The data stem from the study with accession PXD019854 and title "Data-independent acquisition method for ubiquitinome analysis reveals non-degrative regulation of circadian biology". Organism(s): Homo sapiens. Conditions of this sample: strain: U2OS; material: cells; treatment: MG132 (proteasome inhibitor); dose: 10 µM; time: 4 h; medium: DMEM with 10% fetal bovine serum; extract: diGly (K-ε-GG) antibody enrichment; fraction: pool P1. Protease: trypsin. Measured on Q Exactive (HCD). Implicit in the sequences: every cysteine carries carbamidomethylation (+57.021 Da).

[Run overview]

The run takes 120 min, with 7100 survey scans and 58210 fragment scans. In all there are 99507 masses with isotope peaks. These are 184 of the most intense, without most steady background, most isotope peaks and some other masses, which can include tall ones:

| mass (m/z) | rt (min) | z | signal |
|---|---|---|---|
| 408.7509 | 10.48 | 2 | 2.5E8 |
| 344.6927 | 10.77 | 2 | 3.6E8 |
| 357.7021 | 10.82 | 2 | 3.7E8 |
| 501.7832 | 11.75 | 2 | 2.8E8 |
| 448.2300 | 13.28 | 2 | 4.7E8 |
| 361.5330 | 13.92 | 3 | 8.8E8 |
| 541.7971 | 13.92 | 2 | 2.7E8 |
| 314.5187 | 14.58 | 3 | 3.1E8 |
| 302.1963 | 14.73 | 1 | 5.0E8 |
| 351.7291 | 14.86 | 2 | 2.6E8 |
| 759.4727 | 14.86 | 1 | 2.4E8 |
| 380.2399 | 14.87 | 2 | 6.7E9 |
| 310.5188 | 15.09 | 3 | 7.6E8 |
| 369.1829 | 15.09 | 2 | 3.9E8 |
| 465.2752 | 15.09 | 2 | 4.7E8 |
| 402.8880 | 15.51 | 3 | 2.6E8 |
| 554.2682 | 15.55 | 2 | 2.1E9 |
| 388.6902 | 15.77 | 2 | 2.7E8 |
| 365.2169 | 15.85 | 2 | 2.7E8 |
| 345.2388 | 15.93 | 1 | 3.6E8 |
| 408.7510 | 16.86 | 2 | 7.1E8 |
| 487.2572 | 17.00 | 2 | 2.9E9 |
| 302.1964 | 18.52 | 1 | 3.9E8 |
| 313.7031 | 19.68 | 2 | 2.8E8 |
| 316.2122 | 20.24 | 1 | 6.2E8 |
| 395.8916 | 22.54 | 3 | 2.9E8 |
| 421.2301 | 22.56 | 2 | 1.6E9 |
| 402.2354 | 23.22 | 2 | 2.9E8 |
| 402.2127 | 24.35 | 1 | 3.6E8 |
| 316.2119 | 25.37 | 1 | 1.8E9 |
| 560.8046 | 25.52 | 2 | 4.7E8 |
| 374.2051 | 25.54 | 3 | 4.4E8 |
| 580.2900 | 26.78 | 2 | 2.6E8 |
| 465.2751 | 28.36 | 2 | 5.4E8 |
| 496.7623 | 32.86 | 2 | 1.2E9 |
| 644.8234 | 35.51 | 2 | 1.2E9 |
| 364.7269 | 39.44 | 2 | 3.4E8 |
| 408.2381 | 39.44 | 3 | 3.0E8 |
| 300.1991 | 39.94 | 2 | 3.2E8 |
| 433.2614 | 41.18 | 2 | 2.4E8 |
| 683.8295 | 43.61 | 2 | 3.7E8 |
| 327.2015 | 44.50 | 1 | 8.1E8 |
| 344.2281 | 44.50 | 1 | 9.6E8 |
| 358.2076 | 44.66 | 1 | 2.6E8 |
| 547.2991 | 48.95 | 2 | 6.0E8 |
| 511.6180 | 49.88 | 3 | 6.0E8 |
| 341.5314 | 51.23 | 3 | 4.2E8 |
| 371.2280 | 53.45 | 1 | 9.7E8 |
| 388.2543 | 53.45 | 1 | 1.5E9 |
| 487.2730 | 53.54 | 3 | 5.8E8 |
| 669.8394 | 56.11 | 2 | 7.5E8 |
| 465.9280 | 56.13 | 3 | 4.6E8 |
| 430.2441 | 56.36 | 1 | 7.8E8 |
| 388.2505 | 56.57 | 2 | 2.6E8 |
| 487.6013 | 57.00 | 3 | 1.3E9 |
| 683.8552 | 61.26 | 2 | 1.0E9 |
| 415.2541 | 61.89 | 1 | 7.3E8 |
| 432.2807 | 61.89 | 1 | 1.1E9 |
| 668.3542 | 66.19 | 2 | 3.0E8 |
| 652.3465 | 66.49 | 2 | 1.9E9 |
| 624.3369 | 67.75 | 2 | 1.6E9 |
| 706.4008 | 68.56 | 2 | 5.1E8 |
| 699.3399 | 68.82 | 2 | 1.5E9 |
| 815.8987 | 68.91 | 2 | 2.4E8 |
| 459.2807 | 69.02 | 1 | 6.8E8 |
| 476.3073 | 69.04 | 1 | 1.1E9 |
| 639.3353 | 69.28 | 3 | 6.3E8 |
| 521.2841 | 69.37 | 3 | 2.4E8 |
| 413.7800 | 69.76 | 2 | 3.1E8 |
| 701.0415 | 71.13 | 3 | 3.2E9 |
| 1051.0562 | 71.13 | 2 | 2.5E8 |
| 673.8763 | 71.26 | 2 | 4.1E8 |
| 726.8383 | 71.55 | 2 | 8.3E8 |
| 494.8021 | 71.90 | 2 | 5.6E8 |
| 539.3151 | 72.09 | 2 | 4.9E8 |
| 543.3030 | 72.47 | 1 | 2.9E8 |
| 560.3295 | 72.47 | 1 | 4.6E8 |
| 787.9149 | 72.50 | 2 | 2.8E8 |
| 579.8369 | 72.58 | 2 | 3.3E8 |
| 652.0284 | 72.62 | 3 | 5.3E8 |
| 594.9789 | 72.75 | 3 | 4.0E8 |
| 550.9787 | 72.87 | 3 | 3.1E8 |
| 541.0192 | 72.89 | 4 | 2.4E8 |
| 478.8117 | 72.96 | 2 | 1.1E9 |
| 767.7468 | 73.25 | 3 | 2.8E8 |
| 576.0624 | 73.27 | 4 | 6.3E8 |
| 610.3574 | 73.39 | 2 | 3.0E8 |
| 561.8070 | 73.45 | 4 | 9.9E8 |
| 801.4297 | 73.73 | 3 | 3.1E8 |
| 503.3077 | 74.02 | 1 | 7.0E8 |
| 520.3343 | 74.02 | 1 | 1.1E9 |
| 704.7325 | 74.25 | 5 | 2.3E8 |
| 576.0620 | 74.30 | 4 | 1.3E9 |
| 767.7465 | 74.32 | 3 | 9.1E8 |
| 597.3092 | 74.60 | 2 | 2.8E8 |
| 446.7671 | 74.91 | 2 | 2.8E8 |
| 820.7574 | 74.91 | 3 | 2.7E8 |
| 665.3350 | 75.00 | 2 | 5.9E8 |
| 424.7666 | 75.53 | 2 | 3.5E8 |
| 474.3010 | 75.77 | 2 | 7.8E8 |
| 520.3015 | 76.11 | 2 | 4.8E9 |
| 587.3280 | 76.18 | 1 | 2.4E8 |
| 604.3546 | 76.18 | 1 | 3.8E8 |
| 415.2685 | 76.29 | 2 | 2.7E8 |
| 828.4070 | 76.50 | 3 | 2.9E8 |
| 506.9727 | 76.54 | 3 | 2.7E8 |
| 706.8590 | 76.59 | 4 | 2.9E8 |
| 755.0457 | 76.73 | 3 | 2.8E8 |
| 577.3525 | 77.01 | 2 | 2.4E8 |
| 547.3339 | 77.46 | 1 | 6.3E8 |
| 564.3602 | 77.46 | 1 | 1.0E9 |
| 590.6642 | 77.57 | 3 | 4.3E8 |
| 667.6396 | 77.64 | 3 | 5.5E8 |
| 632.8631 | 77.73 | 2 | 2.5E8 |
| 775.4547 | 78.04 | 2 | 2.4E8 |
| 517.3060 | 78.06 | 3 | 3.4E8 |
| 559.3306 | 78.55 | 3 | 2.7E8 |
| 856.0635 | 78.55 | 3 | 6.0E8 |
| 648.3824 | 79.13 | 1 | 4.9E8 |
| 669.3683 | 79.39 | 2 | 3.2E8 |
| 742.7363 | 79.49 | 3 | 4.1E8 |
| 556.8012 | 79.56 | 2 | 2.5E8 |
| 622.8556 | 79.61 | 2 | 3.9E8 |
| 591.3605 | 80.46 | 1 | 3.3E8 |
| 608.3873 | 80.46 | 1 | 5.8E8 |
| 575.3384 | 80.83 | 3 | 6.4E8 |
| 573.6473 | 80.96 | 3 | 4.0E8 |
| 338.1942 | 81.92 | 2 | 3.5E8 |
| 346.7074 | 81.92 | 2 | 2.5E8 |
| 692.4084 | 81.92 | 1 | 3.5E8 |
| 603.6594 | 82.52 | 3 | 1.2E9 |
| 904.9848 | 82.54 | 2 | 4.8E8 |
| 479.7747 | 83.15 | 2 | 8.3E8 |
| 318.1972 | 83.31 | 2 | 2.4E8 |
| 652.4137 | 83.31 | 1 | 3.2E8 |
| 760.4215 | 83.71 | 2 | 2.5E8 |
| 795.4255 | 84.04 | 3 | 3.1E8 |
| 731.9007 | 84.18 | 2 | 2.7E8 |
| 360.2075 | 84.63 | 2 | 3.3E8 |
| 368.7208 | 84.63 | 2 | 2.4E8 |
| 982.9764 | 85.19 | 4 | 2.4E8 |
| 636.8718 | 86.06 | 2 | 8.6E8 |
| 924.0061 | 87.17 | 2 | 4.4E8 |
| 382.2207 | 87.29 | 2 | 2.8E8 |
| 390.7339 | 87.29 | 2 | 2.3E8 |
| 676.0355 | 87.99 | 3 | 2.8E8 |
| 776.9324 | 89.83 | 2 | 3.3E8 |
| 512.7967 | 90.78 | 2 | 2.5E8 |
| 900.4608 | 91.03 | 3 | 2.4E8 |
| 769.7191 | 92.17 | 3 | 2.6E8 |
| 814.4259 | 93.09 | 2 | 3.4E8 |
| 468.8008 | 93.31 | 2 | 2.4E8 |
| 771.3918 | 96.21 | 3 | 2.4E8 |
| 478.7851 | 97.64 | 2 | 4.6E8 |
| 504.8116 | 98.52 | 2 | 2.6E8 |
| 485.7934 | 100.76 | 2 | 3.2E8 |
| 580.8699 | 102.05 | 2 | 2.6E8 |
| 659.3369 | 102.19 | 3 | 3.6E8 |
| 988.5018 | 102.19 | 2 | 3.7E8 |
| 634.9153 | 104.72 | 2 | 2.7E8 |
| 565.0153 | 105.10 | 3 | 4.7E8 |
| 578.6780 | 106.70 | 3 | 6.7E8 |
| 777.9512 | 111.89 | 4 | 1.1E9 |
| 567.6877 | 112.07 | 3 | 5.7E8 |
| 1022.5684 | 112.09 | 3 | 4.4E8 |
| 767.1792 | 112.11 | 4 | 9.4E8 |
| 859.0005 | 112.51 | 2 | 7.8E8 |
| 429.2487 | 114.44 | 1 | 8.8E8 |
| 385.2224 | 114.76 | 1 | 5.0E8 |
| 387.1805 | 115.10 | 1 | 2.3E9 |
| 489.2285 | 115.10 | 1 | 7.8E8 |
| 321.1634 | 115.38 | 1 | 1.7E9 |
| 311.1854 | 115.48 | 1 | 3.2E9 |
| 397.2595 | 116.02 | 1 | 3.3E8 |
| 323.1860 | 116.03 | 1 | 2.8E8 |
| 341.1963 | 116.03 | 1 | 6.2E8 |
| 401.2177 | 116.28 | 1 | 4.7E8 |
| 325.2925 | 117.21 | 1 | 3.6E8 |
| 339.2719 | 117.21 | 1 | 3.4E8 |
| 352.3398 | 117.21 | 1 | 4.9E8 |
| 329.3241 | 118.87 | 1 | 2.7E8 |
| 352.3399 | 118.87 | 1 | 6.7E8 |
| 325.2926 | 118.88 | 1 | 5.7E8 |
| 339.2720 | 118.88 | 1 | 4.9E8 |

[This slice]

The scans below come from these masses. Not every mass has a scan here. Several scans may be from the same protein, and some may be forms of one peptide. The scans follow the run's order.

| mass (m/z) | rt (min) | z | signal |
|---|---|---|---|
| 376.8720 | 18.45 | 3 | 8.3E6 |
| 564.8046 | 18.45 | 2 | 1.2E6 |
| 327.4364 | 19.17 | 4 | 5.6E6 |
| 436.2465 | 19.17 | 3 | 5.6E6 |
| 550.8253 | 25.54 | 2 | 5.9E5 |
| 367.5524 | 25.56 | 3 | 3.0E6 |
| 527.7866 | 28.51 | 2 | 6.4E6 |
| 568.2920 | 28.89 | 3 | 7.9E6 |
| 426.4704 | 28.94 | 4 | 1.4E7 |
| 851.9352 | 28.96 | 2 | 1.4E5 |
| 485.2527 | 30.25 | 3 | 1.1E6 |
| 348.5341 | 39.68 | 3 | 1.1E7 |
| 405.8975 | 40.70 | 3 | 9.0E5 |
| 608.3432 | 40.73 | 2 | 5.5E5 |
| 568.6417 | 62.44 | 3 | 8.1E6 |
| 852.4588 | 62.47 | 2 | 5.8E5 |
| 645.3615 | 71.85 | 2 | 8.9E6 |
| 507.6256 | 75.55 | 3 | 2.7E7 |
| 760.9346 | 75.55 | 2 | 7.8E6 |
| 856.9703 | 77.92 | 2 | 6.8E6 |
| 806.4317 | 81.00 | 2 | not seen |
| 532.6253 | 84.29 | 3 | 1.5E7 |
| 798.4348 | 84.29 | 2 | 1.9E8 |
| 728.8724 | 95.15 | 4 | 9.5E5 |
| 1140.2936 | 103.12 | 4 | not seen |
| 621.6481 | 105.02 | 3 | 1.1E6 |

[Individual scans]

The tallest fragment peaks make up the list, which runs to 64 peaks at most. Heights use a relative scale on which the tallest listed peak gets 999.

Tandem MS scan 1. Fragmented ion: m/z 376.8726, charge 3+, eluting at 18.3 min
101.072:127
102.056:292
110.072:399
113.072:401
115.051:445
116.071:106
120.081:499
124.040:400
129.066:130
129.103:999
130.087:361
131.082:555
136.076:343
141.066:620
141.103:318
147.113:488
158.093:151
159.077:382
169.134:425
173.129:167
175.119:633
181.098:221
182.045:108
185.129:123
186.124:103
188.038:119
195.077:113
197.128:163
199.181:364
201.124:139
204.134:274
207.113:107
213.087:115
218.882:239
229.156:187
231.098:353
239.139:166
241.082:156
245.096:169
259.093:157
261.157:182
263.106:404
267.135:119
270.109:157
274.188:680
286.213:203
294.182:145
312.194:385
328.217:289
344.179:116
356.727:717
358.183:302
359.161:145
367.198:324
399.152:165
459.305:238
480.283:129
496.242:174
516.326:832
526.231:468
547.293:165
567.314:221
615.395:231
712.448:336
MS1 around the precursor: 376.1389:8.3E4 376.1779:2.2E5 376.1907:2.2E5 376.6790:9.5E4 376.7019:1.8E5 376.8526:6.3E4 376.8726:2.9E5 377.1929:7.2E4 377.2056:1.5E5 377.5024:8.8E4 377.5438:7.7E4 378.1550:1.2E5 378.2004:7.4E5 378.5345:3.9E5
Sequences that fit:
#1 GTEEPVK[GG]VR - confident
Fragment ions: 102.056 (Imm-E), 131.082 (a2), 141.066 (b2-18), 158.093 (y1-17), 159.077 (b2), 175.119 (y1), 270.109 (b3-18), 274.188 (y2), 356.727 (y5^2+), 399.152 (b4-18), 516.326 (y3), 615.395 (y4), 712.448 (y5)

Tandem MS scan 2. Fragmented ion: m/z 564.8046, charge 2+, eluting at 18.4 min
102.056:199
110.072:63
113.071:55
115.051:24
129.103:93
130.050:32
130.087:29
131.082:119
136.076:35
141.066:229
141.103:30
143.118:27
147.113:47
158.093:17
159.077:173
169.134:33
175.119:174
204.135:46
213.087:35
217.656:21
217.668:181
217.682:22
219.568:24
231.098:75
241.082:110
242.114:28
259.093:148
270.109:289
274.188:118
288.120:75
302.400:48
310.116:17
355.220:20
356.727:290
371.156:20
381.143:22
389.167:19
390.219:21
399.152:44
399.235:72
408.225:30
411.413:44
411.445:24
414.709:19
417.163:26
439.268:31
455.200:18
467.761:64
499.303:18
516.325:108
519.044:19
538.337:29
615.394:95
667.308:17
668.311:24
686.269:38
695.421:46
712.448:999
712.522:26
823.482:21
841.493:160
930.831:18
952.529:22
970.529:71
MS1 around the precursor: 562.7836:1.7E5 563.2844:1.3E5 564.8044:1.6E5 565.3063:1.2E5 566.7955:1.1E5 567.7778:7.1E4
The same neutral mass as scan 1, at another charge and at about the same time. Shared peaks include that scan's b2, y1, y2, y3, y4, y5 and y5^2+.
Sequences that fit:
#1 GTEEPVK[GG]VR - confident
Fragment ions: 102.056 (Imm-E), 131.082 (a2), 141.066 (b2-18), 158.093 (y1-17), 159.077 (b2), 175.119 (y1), 213.087 (internal TE-18), 231.098 (internal TE), 241.082 (internal EE-18), 259.093 (internal EE), 270.109 (b3-18), 274.188 (y2), 288.120 (b3), 356.727 (y5^2+), 389.167 (a4), 399.152 (b4-18), 417.163 (b4), 439.268 (internal PVK[GG]), 499.303 (y3-17), 516.325 (y3), 538.337 (internal PVK[GG]V), 615.394 (y4), 695.421 (y5-17), 712.448 (y5), 823.482 (y6-18), 841.493 (y6), 952.529 (y7-18), 970.529 (y7)

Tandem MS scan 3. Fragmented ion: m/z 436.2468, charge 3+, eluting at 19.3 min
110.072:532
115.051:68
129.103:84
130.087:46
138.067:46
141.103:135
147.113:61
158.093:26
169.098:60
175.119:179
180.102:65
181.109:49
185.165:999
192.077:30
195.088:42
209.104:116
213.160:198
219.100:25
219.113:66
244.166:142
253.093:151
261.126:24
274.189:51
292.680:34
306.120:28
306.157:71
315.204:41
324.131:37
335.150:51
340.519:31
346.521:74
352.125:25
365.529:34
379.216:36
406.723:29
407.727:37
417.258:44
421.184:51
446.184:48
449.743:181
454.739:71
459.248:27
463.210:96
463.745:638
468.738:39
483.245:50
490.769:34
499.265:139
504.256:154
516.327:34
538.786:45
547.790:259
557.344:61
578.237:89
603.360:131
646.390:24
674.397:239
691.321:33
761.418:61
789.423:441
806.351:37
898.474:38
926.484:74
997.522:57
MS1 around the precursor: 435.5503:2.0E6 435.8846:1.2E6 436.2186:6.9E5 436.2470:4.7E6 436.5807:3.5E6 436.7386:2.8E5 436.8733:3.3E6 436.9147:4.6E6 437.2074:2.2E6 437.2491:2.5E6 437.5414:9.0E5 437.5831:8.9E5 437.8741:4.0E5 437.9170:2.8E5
Sequences that fit:
#1 VLPAHDASK[GG]VR - confident
Fragment ions: 110.072 (Imm-H), 141.103 (internal PA-28), 158.093 (y1-17), 169.098 (internal PA), 175.119 (y1), 181.109 (internal AH-28), 185.165 (a2), 209.104 (internal AH), 213.160 (b2), 253.093 (internal HD), 274.189 (y2), 306.157 (internal PAH), 324.131 (internal AHD), 365.529 (y9^3+), 421.184 (internal PAHD), 454.739 (y7-18^2+), 463.745 (y7^2+), 499.265 (y8^2+), 516.327 (y3), 538.786 (y9-18^2+), 547.790 (y9^2+), 603.360 (y4), 674.397 (y5), 789.423 (y6), 926.484 (y7), 997.522 (y8)

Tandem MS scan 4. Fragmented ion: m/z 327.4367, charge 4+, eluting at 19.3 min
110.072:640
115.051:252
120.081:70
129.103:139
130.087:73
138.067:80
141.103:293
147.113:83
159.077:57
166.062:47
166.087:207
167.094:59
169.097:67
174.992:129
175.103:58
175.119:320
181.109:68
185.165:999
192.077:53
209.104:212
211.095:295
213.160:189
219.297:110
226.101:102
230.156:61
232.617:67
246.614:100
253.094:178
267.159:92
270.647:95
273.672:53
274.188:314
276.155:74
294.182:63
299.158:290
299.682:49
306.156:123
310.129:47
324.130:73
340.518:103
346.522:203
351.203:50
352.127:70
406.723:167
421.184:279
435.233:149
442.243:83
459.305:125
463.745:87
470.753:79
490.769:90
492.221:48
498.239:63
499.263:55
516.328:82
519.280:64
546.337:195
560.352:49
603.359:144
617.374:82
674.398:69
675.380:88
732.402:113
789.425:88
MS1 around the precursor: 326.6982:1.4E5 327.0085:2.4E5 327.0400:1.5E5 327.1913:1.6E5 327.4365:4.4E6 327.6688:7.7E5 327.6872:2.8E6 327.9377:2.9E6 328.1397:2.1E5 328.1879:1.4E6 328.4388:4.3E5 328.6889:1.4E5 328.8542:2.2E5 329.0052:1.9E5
Same neutral mass as scan 3, in a different charge state and at about the same time. Shared peaks include that scan's y1, y2, y3, y4, y5, y6, y7^2+ and y8^2+.
Sequences that fit:
#1 VLPAHDASK[GG]VR - confident
Fragment ions: 110.072 (Imm-H), 175.119 (y1), 185.165 (a2), 213.160 (b2), 274.188 (y2), 306.156 (internal PAH), 324.130 (internal AHD), 421.184 (internal PAHD), 463.745 (y7^2+), 492.221 (internal PAHDA), 499.263 (y8^2+), 516.328 (y3), 603.359 (y4), 674.398 (y5), 789.425 (y6)

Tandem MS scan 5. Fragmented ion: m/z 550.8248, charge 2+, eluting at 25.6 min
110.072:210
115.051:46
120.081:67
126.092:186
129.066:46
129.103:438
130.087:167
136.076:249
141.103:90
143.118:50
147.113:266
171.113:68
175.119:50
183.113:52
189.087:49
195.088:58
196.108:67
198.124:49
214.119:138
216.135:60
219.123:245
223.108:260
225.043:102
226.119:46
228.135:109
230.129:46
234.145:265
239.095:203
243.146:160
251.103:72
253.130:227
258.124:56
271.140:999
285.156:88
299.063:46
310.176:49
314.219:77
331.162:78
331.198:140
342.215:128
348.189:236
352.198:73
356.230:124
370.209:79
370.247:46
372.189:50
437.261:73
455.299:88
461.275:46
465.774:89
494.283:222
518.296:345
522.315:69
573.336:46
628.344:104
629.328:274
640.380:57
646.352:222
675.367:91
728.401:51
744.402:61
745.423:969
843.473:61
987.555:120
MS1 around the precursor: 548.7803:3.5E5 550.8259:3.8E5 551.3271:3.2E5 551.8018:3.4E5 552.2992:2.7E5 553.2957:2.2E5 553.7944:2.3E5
Sequences that fit:
#1 IK[GG]VQGLNSK - confident
Fragment ions: 129.103 (y1-18), 130.087 (y1-17), 147.113 (y1), 216.135 (y2-18), 234.145 (y2), 285.156 (internal VQG), 331.162 (y3-17), 348.189 (y3), 356.230 (b2), 372.189 (internal GLNS), 455.299 (b3), 461.275 (y4), 494.283 (y8^2+), 518.296 (y5), 628.344 (y6-18), 629.328 (y6-17), 640.380 (b5), 646.352 (y6), 728.401 (y7-17), 745.423 (y7), 987.555 (y8)

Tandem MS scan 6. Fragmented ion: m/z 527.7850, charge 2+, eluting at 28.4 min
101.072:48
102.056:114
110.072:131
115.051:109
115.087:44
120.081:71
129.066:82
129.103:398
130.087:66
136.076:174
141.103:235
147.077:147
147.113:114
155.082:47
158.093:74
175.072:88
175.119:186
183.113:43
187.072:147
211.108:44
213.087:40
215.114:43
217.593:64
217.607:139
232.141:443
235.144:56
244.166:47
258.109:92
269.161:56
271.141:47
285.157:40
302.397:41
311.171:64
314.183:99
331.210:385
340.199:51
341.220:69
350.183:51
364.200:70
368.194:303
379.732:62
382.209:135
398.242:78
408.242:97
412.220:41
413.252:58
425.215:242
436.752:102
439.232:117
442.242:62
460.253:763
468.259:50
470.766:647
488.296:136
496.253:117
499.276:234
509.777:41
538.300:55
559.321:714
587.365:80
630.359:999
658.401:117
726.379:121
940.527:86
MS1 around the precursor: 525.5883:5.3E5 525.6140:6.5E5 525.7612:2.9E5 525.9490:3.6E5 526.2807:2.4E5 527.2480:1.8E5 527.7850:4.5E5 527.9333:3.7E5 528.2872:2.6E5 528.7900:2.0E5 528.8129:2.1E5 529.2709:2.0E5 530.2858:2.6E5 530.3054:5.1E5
Sequences that fit:
#1 [Gln->pyro-Glu]-QAK[GG]AVEVGR - confident
Fragment ions: 101.072 (Imm-Q), 102.056 (Imm-E), 155.082 (a2), 158.093 (y1-17), 175.119 (y1), 215.114 (y2-17), 232.141 (y2), 314.183 (y3-17), 331.210 (y3), 412.220 (b7^2+), 413.252 (internal K[GG]AV), 425.215 (b3), 436.752 (y7^2+), 442.242 (y4-18), 460.253 (y4), 468.259 (a4), 496.253 (b4), 559.321 (y5), 630.359 (y6)

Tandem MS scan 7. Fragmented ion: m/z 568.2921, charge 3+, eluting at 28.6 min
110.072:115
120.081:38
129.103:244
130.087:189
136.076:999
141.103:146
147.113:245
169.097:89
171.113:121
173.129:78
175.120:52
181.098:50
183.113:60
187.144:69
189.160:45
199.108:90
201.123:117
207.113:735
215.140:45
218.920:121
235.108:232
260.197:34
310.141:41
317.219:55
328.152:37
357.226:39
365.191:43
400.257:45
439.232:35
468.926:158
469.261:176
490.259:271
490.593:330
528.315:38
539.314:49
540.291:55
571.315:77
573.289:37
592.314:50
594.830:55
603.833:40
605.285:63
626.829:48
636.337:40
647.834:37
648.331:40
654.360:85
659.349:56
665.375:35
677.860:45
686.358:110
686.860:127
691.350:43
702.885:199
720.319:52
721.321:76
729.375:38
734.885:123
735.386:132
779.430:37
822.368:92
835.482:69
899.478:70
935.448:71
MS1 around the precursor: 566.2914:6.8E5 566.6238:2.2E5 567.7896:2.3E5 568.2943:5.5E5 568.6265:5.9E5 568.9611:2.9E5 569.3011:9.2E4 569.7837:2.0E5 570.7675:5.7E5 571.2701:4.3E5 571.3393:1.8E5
Sequences that fit:
#1 YAPTEK[GG]GLHQM[Oxidation]GIK - confident
Fragment ions: 110.072 (Imm-H), 129.103 (y1-18), 130.087 (y1-17), 136.076 (Imm-Y), 141.103 (internal AP-28), 147.113 (y1), 169.097 (internal AP), 171.113 (internal GL), 181.098 (internal PT-18), 199.108 (internal PT), 207.113 (a2), 235.108 (b2), 260.197 (y2), 310.141 (internal PTE-18), 317.219 (y3), 328.152 (internal PTE), 365.191 (y6^2+), 400.257 (y4-64), 490.259 (y12^3+), 490.593 (y12^3+ M+1), 528.315 (y5-64), 539.314 (y9-64^2+), 571.315 (y9^2+), 592.314 (y5), 626.829 (y10-18^2+), 654.360 (y11-64^2+), 665.375 (y6-64), 686.358 (y11^2+), 686.860 (y11^2+ M+1), 702.885 (y12-64^2+), 729.375 (y6), 734.885 (y12^2+), 735.386 (y12^2+ M+1), 835.482 (y8-64), 899.478 (y8)

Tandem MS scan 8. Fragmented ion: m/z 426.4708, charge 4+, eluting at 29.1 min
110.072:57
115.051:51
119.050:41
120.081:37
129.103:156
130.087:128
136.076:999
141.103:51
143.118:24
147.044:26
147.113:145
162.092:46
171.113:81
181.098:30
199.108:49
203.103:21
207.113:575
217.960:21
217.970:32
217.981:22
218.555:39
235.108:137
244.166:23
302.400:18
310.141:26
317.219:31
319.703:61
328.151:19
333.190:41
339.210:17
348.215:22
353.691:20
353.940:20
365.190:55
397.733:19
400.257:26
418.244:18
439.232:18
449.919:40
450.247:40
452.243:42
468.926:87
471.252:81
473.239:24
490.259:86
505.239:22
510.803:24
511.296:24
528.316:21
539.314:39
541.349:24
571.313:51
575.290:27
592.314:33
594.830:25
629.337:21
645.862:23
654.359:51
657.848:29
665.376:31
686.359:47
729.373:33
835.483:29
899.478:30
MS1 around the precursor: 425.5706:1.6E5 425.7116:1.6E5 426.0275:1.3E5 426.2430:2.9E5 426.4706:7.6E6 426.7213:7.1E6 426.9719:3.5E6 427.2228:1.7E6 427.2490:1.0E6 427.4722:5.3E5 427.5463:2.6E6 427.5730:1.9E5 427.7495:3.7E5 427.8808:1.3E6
The same neutral mass as scan 7, in a different charge state. The peaks in common include scan 7's y3, y5, y6, y6^2+, y8, y9^2+, y11^2+ and y12^3+.
Sequences that fit:
#1 YAPTEK[GG]GLHQM[Oxidation]GIK - confident
Fragment ions: 110.072 (Imm-H), 129.103 (y1-18), 130.087 (y1-17), 136.076 (Imm-Y), 143.118 (internal GL-28), 147.113 (y1), 171.113 (internal GL), 181.098 (internal PT-18), 199.108 (internal PT), 207.113 (a2), 235.108 (b2), 310.141 (internal PTE-18), 317.219 (y3), 328.151 (internal PTE), 333.190 (y6-64^2+), 365.190 (y6^2+), 400.257 (y4-64), 418.244 (y8-64^2+), 450.247 (y8^2+), 473.239 (internal TEK[GG]), 490.259 (y12^3+), 528.316 (y5-64), 539.314 (y9-64^2+), 571.313 (y9^2+), 575.290 (y5-17), 592.314 (y5), 654.359 (y11-64^2+), 665.376 (y6-64), 686.359 (y11^2+), 729.373 (y6), 835.483 (y8-64), 899.478 (y8)

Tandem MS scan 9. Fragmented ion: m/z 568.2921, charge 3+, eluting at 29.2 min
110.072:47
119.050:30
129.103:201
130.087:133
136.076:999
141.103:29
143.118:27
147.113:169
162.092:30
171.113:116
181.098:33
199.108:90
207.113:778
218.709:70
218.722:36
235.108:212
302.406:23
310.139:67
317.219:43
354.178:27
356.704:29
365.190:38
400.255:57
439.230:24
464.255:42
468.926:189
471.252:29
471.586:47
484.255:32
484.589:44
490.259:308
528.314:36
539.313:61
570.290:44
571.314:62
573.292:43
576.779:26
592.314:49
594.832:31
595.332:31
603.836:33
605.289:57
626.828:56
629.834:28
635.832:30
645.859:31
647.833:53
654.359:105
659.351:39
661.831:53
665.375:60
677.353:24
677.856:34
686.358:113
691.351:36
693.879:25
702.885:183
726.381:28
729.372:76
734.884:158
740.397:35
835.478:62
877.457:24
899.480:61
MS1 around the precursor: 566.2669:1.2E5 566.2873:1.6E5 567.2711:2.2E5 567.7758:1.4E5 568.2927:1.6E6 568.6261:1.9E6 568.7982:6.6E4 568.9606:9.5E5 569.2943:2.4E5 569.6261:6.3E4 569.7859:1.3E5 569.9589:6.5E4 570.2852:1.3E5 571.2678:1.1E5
The same precursor as scan 7. The peaks in common include scan 7's y5, y6, y6^2+, y8, y9^2+, y11^2+, y12^2+ and y12^3+.
Sequences that fit:
#1 YAPTEK[GG]GLHQM[Oxidation]GIK - confident
Fragment ions: 110.072 (Imm-H), 129.103 (y1-18), 130.087 (y1-17), 136.076 (Imm-Y), 143.118 (internal GL-28), 147.113 (y1), 171.113 (internal GL), 181.098 (internal PT-18), 199.108 (internal PT), 207.113 (a2), 235.108 (b2), 317.219 (y3), 365.190 (y6^2+), 400.255 (y4-64), 464.255 (y4), 490.259 (y12^3+), 528.314 (y5-64), 539.313 (y9-64^2+), 570.290 (internal PTEK[GG]), 571.314 (y9^2+), 592.314 (y5), 603.836 (y10-64^2+), 626.828 (y10-18^2+), 635.832 (y10^2+), 654.359 (y11-64^2+), 665.375 (y6-64), 677.353 (y11-18^2+), 677.856 (y11-18^2+ M+1), 686.358 (y11^2+), 702.885 (y12-64^2+), 729.372 (y6), 734.884 (y12^2+), 740.397 (internal PTEK[GG]GL), 835.478 (y8-64), 899.480 (y8)

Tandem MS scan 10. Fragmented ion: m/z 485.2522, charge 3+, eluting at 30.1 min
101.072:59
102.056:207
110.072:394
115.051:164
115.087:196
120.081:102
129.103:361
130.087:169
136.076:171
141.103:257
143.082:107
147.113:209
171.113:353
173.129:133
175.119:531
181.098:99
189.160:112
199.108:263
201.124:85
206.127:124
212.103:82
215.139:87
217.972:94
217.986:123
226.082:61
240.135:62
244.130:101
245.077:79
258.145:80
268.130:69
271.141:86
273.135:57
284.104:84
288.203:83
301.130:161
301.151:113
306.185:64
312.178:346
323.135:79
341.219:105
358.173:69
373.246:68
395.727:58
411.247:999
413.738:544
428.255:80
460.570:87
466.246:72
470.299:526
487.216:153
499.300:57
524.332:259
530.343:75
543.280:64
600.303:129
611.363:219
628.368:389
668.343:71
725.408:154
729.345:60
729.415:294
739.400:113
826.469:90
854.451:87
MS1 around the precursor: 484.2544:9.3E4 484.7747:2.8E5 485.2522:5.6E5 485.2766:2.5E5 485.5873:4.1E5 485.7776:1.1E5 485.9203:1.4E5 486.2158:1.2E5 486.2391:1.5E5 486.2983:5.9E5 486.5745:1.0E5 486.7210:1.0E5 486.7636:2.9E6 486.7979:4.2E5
Sequences that fit:
#1 K[GG]DEIENSIVHR - confident
Fragment ions: 102.056 (Imm-E), 110.072 (Imm-H), 175.119 (y1), 206.127 (y3^2+), 306.185 (y5^2+), 312.178 (y2), 358.173 (b2), 411.247 (y3), 487.216 (b3), 524.332 (y4), 600.303 (b4), 611.363 (y5), 725.408 (y6), 729.345 (b5), 854.451 (y7)

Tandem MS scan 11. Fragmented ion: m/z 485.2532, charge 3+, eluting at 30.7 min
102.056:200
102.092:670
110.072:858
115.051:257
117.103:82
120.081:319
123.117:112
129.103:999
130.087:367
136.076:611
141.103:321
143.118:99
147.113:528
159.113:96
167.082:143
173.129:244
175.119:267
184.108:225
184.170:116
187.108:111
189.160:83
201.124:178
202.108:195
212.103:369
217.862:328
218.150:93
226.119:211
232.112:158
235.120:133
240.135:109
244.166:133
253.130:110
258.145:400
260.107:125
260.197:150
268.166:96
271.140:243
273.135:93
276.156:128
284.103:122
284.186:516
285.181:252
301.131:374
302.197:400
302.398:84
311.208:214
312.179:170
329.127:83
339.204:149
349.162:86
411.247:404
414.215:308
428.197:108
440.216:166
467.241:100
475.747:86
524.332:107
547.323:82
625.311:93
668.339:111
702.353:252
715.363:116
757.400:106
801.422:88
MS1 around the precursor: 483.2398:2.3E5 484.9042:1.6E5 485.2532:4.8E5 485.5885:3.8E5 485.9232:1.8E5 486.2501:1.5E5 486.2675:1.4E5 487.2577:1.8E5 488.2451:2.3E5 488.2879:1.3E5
Same precursor as scan 10. Shared peaks include that scan's y1, y2, y3 and y4.
Sequences that fit:
#1 K[GG]DEIENSIVHR - probable
Fragment ions: 102.056 (Imm-E), 110.072 (Imm-H), 175.119 (y1), 312.179 (y2), 411.247 (y3), 475.747 (y8-17^2+), 524.332 (y4)

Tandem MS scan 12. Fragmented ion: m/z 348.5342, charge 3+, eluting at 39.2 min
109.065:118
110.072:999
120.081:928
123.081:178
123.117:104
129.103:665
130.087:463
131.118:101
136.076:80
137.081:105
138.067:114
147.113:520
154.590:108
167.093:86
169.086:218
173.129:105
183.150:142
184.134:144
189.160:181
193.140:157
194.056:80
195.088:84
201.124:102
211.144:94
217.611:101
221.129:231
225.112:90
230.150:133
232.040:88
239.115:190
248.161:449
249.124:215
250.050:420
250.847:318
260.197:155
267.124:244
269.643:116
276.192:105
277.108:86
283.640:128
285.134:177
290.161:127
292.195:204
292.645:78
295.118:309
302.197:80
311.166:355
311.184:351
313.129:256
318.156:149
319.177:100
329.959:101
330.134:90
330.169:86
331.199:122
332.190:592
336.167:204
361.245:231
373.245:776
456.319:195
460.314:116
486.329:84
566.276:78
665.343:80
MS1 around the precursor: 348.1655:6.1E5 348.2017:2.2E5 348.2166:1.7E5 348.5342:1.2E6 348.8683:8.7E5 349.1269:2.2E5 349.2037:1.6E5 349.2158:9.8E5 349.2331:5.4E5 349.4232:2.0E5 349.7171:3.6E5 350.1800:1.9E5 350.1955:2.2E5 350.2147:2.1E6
Sequences that fit:
#1 PTHFTVLTK - confident
Fragment ions: 110.072 (Imm-H), 120.081 (Imm-F), 129.103 (y1-18), 130.087 (y1-17), 147.113 (y1), 230.150 (y2-18), 248.161 (y2), 283.640 (b5-18^2+), 292.645 (b5^2+), 318.156 (b3-18), 336.167 (b3), 361.245 (y3), 460.314 (y4), 566.276 (b5-18), 665.343 (b6-18)

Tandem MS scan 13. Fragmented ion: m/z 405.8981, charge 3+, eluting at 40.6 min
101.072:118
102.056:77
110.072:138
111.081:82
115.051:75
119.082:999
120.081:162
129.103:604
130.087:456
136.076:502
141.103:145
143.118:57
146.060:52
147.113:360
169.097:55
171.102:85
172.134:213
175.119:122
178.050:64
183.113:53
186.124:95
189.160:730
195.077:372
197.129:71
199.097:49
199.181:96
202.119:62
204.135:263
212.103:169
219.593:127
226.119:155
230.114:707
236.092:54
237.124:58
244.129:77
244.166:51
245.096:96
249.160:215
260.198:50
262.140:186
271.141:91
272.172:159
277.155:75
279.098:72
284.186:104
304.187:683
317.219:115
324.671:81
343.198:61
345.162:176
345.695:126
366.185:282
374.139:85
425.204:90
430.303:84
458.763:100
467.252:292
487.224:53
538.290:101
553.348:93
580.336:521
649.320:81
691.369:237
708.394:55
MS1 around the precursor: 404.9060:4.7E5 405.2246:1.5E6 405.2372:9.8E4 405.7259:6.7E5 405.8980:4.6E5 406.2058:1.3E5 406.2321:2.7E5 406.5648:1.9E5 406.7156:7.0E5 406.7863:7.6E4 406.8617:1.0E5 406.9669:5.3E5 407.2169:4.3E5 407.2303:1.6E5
Sequences that fit:
#1 GK[GG]PM[Oxidation]ELIIGK - probable
Fragment ions: 102.056 (Imm-E), 129.103 (y1-18), 130.087 (y1-17), 147.113 (y1), 186.124 (y2-18), 204.135 (y2), 272.172 (a2), 317.219 (y3), 430.303 (y4), 458.763 (y8^2+)

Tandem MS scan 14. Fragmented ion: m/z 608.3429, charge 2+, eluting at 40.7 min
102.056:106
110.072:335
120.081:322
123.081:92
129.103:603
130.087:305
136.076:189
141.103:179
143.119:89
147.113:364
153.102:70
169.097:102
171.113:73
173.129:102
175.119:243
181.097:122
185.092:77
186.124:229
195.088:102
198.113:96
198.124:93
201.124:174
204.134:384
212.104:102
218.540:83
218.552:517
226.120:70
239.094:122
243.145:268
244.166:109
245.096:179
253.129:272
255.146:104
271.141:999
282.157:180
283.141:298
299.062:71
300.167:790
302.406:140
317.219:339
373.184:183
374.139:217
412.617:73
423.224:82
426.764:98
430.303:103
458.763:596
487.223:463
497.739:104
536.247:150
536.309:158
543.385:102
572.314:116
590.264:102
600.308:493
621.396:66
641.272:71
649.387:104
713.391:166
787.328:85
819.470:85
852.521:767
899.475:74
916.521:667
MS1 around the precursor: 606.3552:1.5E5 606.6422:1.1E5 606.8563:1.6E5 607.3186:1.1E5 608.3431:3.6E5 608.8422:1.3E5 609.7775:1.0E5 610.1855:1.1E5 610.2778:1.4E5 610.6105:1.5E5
The same neutral mass as scan 13, at another charge and at about the same time. Recurring here: scan 13's y1, y2, y3, y4 and y8^2+.
Sequences that fit:
#1 GK[GG]PM[Oxidation]ELIIGK - confident
Fragment ions: 102.056 (Imm-E), 129.103 (y1-18), 130.087 (y1-17), 147.113 (y1), 186.124 (y2-18), 204.134 (y2), 282.157 (b2-18), 283.141 (b2-17), 300.167 (b2), 317.219 (y3), 374.139 (internal PM[Oxidation]E), 426.764 (y8-64^2+), 430.303 (y4), 458.763 (y8^2+), 487.223 (internal PM[Oxidation]EL), 543.385 (y5), 600.308 (internal PM[Oxidation]ELI), 713.391 (internal PM[Oxidation]ELII), 819.470 (y7), 852.521 (y8-64), 899.475 (b7), 916.521 (y8)

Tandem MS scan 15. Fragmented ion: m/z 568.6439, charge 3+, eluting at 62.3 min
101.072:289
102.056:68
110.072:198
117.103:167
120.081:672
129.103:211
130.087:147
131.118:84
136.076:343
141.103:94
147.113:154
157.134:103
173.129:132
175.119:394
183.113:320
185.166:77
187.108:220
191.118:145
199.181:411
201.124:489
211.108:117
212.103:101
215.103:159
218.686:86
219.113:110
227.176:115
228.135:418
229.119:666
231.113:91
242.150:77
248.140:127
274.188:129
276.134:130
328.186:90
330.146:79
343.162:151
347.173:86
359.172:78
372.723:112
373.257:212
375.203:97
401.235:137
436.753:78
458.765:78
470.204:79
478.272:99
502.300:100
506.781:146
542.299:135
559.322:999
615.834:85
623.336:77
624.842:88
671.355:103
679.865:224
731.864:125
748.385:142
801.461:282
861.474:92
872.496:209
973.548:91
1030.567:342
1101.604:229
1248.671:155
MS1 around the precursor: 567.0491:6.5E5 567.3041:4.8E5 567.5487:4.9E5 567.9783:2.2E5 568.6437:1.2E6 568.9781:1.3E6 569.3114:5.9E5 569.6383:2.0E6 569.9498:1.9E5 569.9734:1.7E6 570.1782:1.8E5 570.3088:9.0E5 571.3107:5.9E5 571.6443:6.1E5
Sequences that fit:
#1 LDVQFAGTAK[GG]GEVVR - confident
Fragment ions: 101.072 (Imm-Q), 102.056 (Imm-E), 120.081 (Imm-F), 175.119 (y1), 187.108 (internal DV-28), 191.118 (internal FA-28), 201.124 (a2), 211.108 (b2-18), 215.103 (internal DV), 219.113 (internal FA), 228.135 (internal VQ), 229.119 (b2), 248.140 (internal QF-28), 274.188 (y2), 276.134 (internal QF), 328.186 (b3), 343.162 (internal DVQ), 347.173 (internal QFA), 373.257 (y3), 375.203 (internal VQF), 401.235 (y6^2+), 436.753 (y7^2+), 478.272 (y8-18^2+), 502.300 (y4), 506.781 (y9-18^2+), 542.299 (y5-17), 559.322 (y5), 615.834 (y11-18^2+), 624.842 (y11^2+), 679.865 (y12-18^2+), 801.461 (y6), 872.496 (y7), 973.548 (y8), 1030.567 (y9), 1101.604 (y10), 1248.671 (y11)

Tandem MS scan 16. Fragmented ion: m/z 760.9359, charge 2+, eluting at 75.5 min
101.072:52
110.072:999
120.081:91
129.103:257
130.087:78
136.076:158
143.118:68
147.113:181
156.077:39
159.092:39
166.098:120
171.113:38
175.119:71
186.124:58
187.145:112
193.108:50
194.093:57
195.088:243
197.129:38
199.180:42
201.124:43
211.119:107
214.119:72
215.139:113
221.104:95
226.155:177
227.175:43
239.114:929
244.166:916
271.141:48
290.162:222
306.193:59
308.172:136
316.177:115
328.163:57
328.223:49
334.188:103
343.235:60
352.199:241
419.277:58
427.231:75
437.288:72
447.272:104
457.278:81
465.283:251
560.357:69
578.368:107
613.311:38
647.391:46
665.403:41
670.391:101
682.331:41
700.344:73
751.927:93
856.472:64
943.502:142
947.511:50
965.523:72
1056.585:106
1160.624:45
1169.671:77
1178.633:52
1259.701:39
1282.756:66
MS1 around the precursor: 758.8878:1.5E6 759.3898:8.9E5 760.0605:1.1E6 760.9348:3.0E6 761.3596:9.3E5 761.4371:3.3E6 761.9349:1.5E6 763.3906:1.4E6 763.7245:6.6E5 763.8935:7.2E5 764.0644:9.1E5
Sequences that fit:
#1 HTIIISWGGVNVPK - confident
Fragment ions: 110.072 (Imm-H), 129.103 (y1-18), 130.087 (y1-17), 147.113 (y1), 159.092 (Imm-W), 186.124 (internal VN-28), 187.145 (internal TI-28), 197.129 (internal VP), 199.180 (internal II-28), 201.124 (internal IS), 211.119 (a2), 214.119 (internal VN), 215.139 (internal TI), 221.104 (b2-18), 226.155 (y2-18), 227.175 (internal II), 239.114 (b2), 244.166 (y2), 271.141 (internal GVN), 328.163 (internal GGVN), 328.223 (internal TII), 334.188 (b3-18), 343.235 (y3), 352.199 (b3), 437.288 (a4), 447.272 (b4-18), 457.278 (y4), 465.283 (b4), 560.357 (b5-18), 578.368 (b5), 647.391 (b6-18), 665.403 (b6), 670.391 (y7), 751.927 (precursor-18^2+), 856.472 (y8), 943.502 (y9), 947.511 (b9-18), 965.523 (b9), 1056.585 (y10), 1160.624 (b11-18), 1169.671 (y11), 1178.633 (b11), 1259.701 (b12-18), 1282.756 (y12)

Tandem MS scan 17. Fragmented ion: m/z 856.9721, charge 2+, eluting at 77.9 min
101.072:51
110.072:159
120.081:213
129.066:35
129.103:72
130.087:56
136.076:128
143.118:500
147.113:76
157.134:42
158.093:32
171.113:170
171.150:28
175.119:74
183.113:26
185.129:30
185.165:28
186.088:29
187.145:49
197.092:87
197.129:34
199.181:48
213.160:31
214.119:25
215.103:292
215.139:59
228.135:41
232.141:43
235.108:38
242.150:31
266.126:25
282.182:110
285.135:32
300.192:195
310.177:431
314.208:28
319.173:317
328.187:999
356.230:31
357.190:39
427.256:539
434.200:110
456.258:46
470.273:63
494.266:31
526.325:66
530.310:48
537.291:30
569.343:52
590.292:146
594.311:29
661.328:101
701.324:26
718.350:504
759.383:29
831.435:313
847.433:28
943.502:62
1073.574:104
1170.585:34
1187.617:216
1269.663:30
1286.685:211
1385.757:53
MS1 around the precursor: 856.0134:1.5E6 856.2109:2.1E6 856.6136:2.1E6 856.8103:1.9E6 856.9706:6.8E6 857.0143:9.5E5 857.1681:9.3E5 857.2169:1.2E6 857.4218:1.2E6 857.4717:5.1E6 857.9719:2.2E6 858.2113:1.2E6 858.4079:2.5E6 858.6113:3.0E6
Sequences that fit:
#1 [Acetyl]-ATLVVNK[GG]LGAGVDSGR - confident
Fragment ions: 101.072 (internal GA-28), 129.066 (internal GA), 143.118 (internal LG-28), 158.093 (y1-17), 171.113 (internal LG), 175.119 (y1), 185.165 (internal LV-28), 186.088 (internal GAG), 187.145 (internal TL-28), 197.092 (b2-18), 197.129 (internal TL-18), 213.160 (internal LV), 214.119 (internal VN), 215.103 (b2), 215.139 (internal TL), 228.135 (internal AGV), 232.141 (y2), 242.150 (internal LGA), 300.192 (a3), 310.177 (b3-18), 314.208 (internal TLV), 319.173 (y3), 328.187 (b3), 356.230 (internal K[GG]L), 357.190 (internal NK[GG]), 427.256 (b4), 434.200 (y4), 456.258 (internal VNK[GG]), 470.273 (internal NK[GG]L), 526.325 (b5), 537.291 (y10^2+), 569.343 (internal VNK[GG]L), 590.292 (y6), 594.311 (y11^2+), 661.328 (y7), 701.324 (y8-17), 718.350 (y8), 831.435 (y9), 1073.574 (y10), 1170.585 (y11-17), 1187.617 (y11), 1269.663 (y12-17), 1286.685 (y12), 1385.757 (y13)

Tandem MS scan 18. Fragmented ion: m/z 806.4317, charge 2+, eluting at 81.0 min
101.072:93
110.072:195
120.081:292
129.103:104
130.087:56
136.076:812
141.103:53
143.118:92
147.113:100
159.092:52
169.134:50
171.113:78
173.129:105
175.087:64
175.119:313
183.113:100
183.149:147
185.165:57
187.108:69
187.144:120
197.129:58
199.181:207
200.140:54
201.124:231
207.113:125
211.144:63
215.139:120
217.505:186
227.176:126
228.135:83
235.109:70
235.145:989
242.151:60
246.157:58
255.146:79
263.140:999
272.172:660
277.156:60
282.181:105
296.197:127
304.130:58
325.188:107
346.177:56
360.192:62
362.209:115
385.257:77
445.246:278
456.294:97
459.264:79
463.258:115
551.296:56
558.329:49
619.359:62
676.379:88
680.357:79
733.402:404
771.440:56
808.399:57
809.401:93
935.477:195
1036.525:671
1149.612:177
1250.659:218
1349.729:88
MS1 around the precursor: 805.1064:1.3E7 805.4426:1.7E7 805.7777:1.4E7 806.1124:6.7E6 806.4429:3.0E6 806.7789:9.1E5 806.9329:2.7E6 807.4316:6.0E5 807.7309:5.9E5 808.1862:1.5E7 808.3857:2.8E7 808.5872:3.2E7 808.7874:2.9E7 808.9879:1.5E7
Sequences that fit:
#1 YVVTITW[Oxidation]GGYAIPR - probable
Fragment ions: 136.076 (Imm-Y), 159.092 (Imm-W), 173.129 (internal VT-28), 175.119 (y1), 183.113 (internal VT-18), 183.149 (internal IP-28), 187.144 (internal TI-28), 197.129 (internal TI-18), 201.124 (internal VT), 207.113 (internal YA-28), 211.144 (internal IP), 215.139 (internal TI), 235.109 (internal YA), 235.145 (a2), 255.146 (y2-17), 263.140 (b2), 272.172 (y2), 282.181 (internal AIP), 304.130 (internal TW[Oxidation]), 362.209 (b3), 385.257 (y3), 445.246 (b4-18), 456.294 (y4), 463.258 (b4), 558.329 (b5-18), 619.359 (y5), 676.379 (y6), 733.402 (y7), 935.477 (y8), 1036.525 (y9), 1149.612 (y10), 1250.659 (y11), 1349.729 (y12)

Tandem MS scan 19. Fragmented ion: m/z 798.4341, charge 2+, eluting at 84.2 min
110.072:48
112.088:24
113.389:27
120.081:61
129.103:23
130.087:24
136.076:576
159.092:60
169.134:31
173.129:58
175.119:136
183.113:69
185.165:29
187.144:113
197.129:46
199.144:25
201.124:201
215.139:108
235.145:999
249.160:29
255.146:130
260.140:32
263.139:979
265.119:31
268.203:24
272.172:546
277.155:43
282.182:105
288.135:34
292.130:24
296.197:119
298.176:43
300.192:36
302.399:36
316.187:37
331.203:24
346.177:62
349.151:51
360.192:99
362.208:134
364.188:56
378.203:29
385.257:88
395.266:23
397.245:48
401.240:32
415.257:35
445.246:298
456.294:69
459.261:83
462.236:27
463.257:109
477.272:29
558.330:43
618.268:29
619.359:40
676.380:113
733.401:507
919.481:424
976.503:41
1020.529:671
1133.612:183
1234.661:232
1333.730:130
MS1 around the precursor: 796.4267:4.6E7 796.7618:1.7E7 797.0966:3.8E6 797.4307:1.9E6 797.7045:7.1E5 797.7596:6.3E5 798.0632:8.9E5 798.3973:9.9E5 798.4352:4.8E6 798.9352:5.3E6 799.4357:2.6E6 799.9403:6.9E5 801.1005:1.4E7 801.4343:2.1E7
Relative to scan 18, this peptide measures about 16.00 Da lighter. The peaks in common include that scan's b4, y1, y2, y3, y4, y5, y6 and y7. Moved by the same mass: scan 18's y8 to 919.481, y9 to 1020.529, y10 to 1133.612, y11 to 1234.661, y12 to 1333.730.
Sequences that fit:
#1 YVVTITWGGYAIPR - confident
Fragment ions: 112.088 (Imm-R-17), 136.076 (Imm-Y), 159.092 (Imm-W), 173.129 (internal VT-28), 175.119 (y1), 183.113 (internal VT-18), 187.144 (internal TI-28), 197.129 (internal TI-18), 199.144 (internal VV), 201.124 (internal VT), 215.139 (internal TI), 235.145 (a2), 255.146 (y2-17), 260.140 (internal TW-28), 263.139 (b2), 272.172 (y2), 282.182 (internal AIP), 288.135 (internal TW), 292.130 (internal GYA), 298.176 (internal TIT-18), 300.192 (internal VVT), 316.187 (internal TIT), 349.151 (internal GGYA), 362.208 (b3), 385.257 (y3), 415.257 (internal VTIT), 445.246 (b4-18), 456.294 (y4), 463.257 (b4), 558.330 (b5-18), 619.359 (y5), 676.380 (y6), 733.401 (y7), 919.481 (y8), 1020.529 (y9), 1133.612 (y10), 1234.661 (y11), 1333.730 (y12)

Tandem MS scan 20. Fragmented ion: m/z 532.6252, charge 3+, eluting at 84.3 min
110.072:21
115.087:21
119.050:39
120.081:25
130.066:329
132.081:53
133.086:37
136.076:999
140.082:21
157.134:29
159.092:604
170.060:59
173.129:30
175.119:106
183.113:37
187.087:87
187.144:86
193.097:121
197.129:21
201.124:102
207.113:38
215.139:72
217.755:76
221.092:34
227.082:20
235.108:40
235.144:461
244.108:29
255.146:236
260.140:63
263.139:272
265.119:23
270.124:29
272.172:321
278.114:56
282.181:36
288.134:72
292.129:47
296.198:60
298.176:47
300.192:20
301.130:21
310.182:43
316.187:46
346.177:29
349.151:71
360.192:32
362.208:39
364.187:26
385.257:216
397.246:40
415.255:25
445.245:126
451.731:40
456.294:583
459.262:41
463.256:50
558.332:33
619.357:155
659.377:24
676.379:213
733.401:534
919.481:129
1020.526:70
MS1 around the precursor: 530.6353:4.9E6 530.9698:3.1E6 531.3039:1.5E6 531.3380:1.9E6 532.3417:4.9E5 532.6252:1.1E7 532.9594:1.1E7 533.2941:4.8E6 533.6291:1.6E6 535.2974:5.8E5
Same neutral mass as scan 19, at another charge and at about the same time. Recurring here: scan 19's y2, y3, y4, y5, y6, y7, y8 and y9.
Sequences that fit:
#1 YVVTITWGGYAIPR - confident
Fragment ions: 136.076 (Imm-Y), 159.092 (Imm-W), 173.129 (internal VT-28), 175.119 (y1), 183.113 (internal VT-18), 187.144 (internal TI-28), 193.097 (internal GY-28), 197.129 (internal TI-18), 201.124 (internal VT), 207.113 (internal YA-28), 215.139 (internal TI), 221.092 (internal GY), 235.108 (internal YA), 235.144 (a2), 244.108 (internal WG), 255.146 (y2-17), 260.140 (internal TW-28), 263.139 (b2), 270.124 (internal TW-18), 272.172 (y2), 278.114 (internal GGY), 282.181 (internal AIP), 288.134 (internal TW), 292.129 (internal GYA), 298.176 (internal TIT-18), 300.192 (internal VVT), 301.130 (internal WGG), 310.182 (y5^2+), 316.187 (internal TIT), 349.151 (internal GGYA), 362.208 (b3), 385.257 (y3), 415.255 (internal VTIT), 445.245 (b4-18), 451.731 (y8-17^2+), 456.294 (y4), 463.256 (b4), 558.332 (b5-18), 619.357 (y5), 659.377 (b6-18), 676.379 (y6), 733.401 (y7), 919.481 (y8), 1020.526 (y9)

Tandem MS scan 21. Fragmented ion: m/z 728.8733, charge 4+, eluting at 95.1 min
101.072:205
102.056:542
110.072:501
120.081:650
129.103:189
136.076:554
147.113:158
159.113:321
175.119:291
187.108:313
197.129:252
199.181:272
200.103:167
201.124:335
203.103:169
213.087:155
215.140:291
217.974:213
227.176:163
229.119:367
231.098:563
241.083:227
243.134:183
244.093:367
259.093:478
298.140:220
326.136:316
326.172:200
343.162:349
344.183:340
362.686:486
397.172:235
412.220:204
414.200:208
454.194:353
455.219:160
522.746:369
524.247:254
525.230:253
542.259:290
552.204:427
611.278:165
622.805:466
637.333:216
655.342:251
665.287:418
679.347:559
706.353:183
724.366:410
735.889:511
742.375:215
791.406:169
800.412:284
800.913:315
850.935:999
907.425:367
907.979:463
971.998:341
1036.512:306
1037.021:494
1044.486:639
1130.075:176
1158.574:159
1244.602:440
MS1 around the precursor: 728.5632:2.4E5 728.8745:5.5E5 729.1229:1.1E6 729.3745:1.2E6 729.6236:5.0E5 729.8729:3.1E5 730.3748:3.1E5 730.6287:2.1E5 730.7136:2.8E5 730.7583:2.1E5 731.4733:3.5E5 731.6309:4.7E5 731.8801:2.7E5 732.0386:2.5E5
Sequences that fit:
#1 QDVAGALSVEEITELLSLHK[GG]LCCGR - confident
Fragment ions: 101.072 (a1), 102.056 (Imm-E), 110.072 (Imm-H), 159.113 (internal SV-28), 175.119 (y1), 187.108 (internal SV), 197.129 (internal IT-18), 199.181 (internal LL-28), 200.103 (internal AGA), 201.124 (internal LS), 203.103 (internal TE-28), 213.087 (internal TE-18), 215.140 (internal IT), 227.176 (internal LL), 229.119 (internal VE), 231.098 (internal TE), 241.083 (internal EE-18), 243.134 (internal EI), 244.093 (b2), 259.093 (internal EE), 326.136 (b3-17), 326.172 (internal EIT-18), 343.162 (b3), 344.183 (internal EIT), 397.172 (b4-17), 414.200 (b4), 454.194 (b5-17), 522.746 (y7^2+), 524.247 (b6-18), 525.230 (b6-17), 542.259 (b6), 552.204 (y4), 622.805 (y9^2+), 637.333 (b7-18), 655.342 (b7), 665.287 (y5), 679.347 (y10^2+), 724.366 (y17^3+), 735.889 (y11^2+), 742.375 (b8), 791.406 (y12-18^2+), 800.412 (y12^2+), 800.913 (y12^2+ M+1), 850.935 (y13^2+), 907.425 (y6), 971.998 (y15^2+), 1036.512 (y16^2+), 1037.021 (y16^2+ M+1), 1044.486 (y7), 1244.602 (y9)

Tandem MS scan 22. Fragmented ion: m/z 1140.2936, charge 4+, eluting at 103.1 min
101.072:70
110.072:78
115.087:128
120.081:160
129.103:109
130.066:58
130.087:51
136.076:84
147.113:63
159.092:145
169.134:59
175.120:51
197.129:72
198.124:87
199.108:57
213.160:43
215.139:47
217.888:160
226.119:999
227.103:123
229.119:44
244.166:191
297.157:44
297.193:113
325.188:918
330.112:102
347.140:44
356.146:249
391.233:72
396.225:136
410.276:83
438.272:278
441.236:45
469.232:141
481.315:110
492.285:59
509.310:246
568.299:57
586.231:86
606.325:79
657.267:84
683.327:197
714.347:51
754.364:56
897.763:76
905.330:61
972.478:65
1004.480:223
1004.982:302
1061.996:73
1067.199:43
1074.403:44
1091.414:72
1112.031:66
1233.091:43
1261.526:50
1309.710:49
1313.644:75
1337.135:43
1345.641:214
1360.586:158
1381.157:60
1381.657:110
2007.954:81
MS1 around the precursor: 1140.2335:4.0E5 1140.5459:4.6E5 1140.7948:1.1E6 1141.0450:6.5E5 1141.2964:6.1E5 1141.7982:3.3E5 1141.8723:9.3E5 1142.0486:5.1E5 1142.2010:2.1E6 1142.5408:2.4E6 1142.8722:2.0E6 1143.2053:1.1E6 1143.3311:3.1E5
Sequences that fit:
#1 EAM[Oxidation]QQADDWLGVPQVIAPEEIVDPNVDEHSVM[Oxidation]TYLSQFPK - probable
Fragment ions: 101.072 (Imm-Q), 110.072 (Imm-H), 120.081 (Imm-F), 129.103 (y1-18), 130.087 (y1-17), 136.076 (Imm-Y), 147.113 (y1), 159.092 (Imm-W), 244.166 (y2), 325.188 (internal VPQ), 330.112 (b3-18), 347.140 (internal AM[Oxidation]Q), 356.146 (internal PEE), 391.233 (y3), 438.272 (internal PQVI), 469.232 (internal PEEI), 509.310 (internal PQVIA), 568.299 (internal PEEIV), 586.231 (b5-18), 606.325 (y5), 657.267 (b6-18), 683.327 (internal PEEIVD), 905.330 (b8), 972.478 (y17-64^2+), 1004.480 (y17^2+), 1004.982 (y17^2+ M+1), 1061.996 (y18^2+), 1091.414 (b9), 1261.526 (b11), 1313.644 (y23-64^2+), 1337.135 (y23-17^2+), 1345.641 (y23^2+), 1360.586 (b12), 1381.157 (y24^2+), 1381.657 (y24^2+ M+1), 2007.954 (y17)

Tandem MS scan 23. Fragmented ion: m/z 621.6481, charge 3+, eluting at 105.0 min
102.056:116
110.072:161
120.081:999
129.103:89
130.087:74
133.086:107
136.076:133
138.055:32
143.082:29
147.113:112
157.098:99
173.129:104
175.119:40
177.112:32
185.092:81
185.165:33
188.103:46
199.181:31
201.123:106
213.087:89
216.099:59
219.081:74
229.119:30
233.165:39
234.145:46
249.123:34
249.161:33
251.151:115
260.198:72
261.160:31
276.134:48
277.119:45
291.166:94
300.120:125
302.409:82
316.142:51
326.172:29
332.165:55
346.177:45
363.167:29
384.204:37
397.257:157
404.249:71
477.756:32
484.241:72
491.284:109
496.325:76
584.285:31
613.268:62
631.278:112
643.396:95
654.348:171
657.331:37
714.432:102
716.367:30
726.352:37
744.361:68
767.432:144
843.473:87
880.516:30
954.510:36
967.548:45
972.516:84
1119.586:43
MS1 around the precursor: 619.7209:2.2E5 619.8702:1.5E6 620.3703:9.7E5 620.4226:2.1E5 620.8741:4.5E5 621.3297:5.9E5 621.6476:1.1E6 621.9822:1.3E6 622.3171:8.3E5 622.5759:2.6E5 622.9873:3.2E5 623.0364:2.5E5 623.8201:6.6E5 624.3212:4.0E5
Sequences that fit:
#1 SPDIAM[Oxidation]LFEEAFVHLK - confident
Fragment ions: 102.056 (Imm-E), 110.072 (Imm-H), 120.081 (Imm-F), 129.103 (y1-18), 130.087 (y1-17), 147.113 (y1), 157.098 (a2), 185.092 (b2), 201.123 (internal DI-28), 213.087 (internal PD), 219.081 (internal AM[Oxidation]), 229.119 (internal DI), 233.165 (internal LF-28), 249.123 (internal FE-28), 251.151 (internal HL), 260.198 (y2), 261.160 (internal LF), 277.119 (internal FE), 300.120 (b3), 326.172 (internal PDI), 332.165 (internal IAM[Oxidation]), 384.204 (internal FVH), 397.257 (y3), 477.756 (y8-18^2+), 484.241 (b5), 496.325 (y4), 613.268 (b6-18), 631.278 (b6), 643.396 (y5), 657.331 (internal PDIAM[Oxidation]L), 714.432 (y6), 716.367 (a7), 726.352 (b7-18), 744.361 (b7), 843.473 (y7), 954.510 (y8-18), 972.516 (y8), 1119.586 (y9)

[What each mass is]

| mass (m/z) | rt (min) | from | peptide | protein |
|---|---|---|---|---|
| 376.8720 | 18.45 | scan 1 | GTEEPVK[GG]VR | FLNC |
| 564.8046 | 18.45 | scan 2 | GTEEPVK[GG]VR | FLNC |
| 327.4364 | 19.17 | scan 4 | VLPAHDASK[GG]VR | FLNC |
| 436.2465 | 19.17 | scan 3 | VLPAHDASK[GG]VR | FLNC |
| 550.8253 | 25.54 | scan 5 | IK[GG]VQGLNSK | FLNC |
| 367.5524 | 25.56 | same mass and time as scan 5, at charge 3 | IK[GG]VQGLNSK | FLNC |
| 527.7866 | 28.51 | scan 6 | [Gln->pyro-Glu]-QAK[GG]AVEVGR | UTP6 |
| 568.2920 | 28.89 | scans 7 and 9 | YAPTEK[GG]GLHQM[Oxidation]GIK | FLNC |
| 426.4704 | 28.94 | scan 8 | YAPTEK[GG]GLHQM[Oxidation]GIK | FLNC |
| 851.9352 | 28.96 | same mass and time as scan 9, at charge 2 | YAPTEK[GG]GLHQM[Oxidation]GIK | FLNC |
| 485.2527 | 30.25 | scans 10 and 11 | K[GG]DEIENSIVHR | UTP6 |
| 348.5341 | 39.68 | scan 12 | PTHFTVLTK | FLNC |
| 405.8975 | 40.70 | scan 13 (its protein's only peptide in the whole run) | GK[GG]PM[Oxidation]ELIIGK | AIP (rests on one peptide) |
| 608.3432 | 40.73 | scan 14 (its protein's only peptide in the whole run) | GK[GG]PM[Oxidation]ELIIGK | AIP (rests on one peptide) |
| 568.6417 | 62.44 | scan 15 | LDVQFAGTAK[GG]GEVVR | FLNC |
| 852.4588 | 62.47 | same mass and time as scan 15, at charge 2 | LDVQFAGTAK[GG]GEVVR | FLNC |
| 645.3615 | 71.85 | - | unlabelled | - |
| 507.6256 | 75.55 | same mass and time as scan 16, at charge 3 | HTIIISWGGVNVPK | FLNC |
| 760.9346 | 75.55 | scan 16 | HTIIISWGGVNVPK | FLNC |
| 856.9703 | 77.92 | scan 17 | [Acetyl]-ATLVVNK[GG]LGAGVDSGR | TRIM23 |
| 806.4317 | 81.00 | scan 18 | YVVTITW[Oxidation]GGYAIPR | FLNC |
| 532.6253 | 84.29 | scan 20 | YVVTITWGGYAIPR | FLNC |
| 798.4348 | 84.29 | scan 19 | YVVTITWGGYAIPR | FLNC |
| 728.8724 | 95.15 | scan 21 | QDVAGALSVEEITELLSLHK[GG]LCCGR | TRIM23 |
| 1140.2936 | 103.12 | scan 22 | EAM[Oxidation]QQADDWLGVPQVIAPEEIVDPNVDEHSVM[Oxidation]TYLSQFPK | FLNC |
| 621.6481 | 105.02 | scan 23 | SPDIAM[Oxidation]LFEEAFVHLK | UTP6 |

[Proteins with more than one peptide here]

- Scans 1, 2, 3, 4, 5, 7, 8, 9, 12, 15, 16, 18, 19, 20 and 22: 9 peptides of Filamin-C (FLNC, Q14315). These scans cover residues 220-259, 518-526, 545-558, 738-751, 887-895, 902-916, 969-977, 1533-1543 and 1826-1839 of its 2725 residues.
- Scans 6, 10, 11 and 23: 3 peptides of U3 small nucleolar RNA-associated protein 6 homolog (UTP6, Q9NYH9). These scans cover residues 81-91, 296-304 and 418-433 of its 597 residues.
- Scans 17 and 21: 2 peptides of E3 ubiquitin-protein ligase TRIM23 (TRIM23, P36406). These scans cover residues 2-17 and 515-539 of its 574 residues.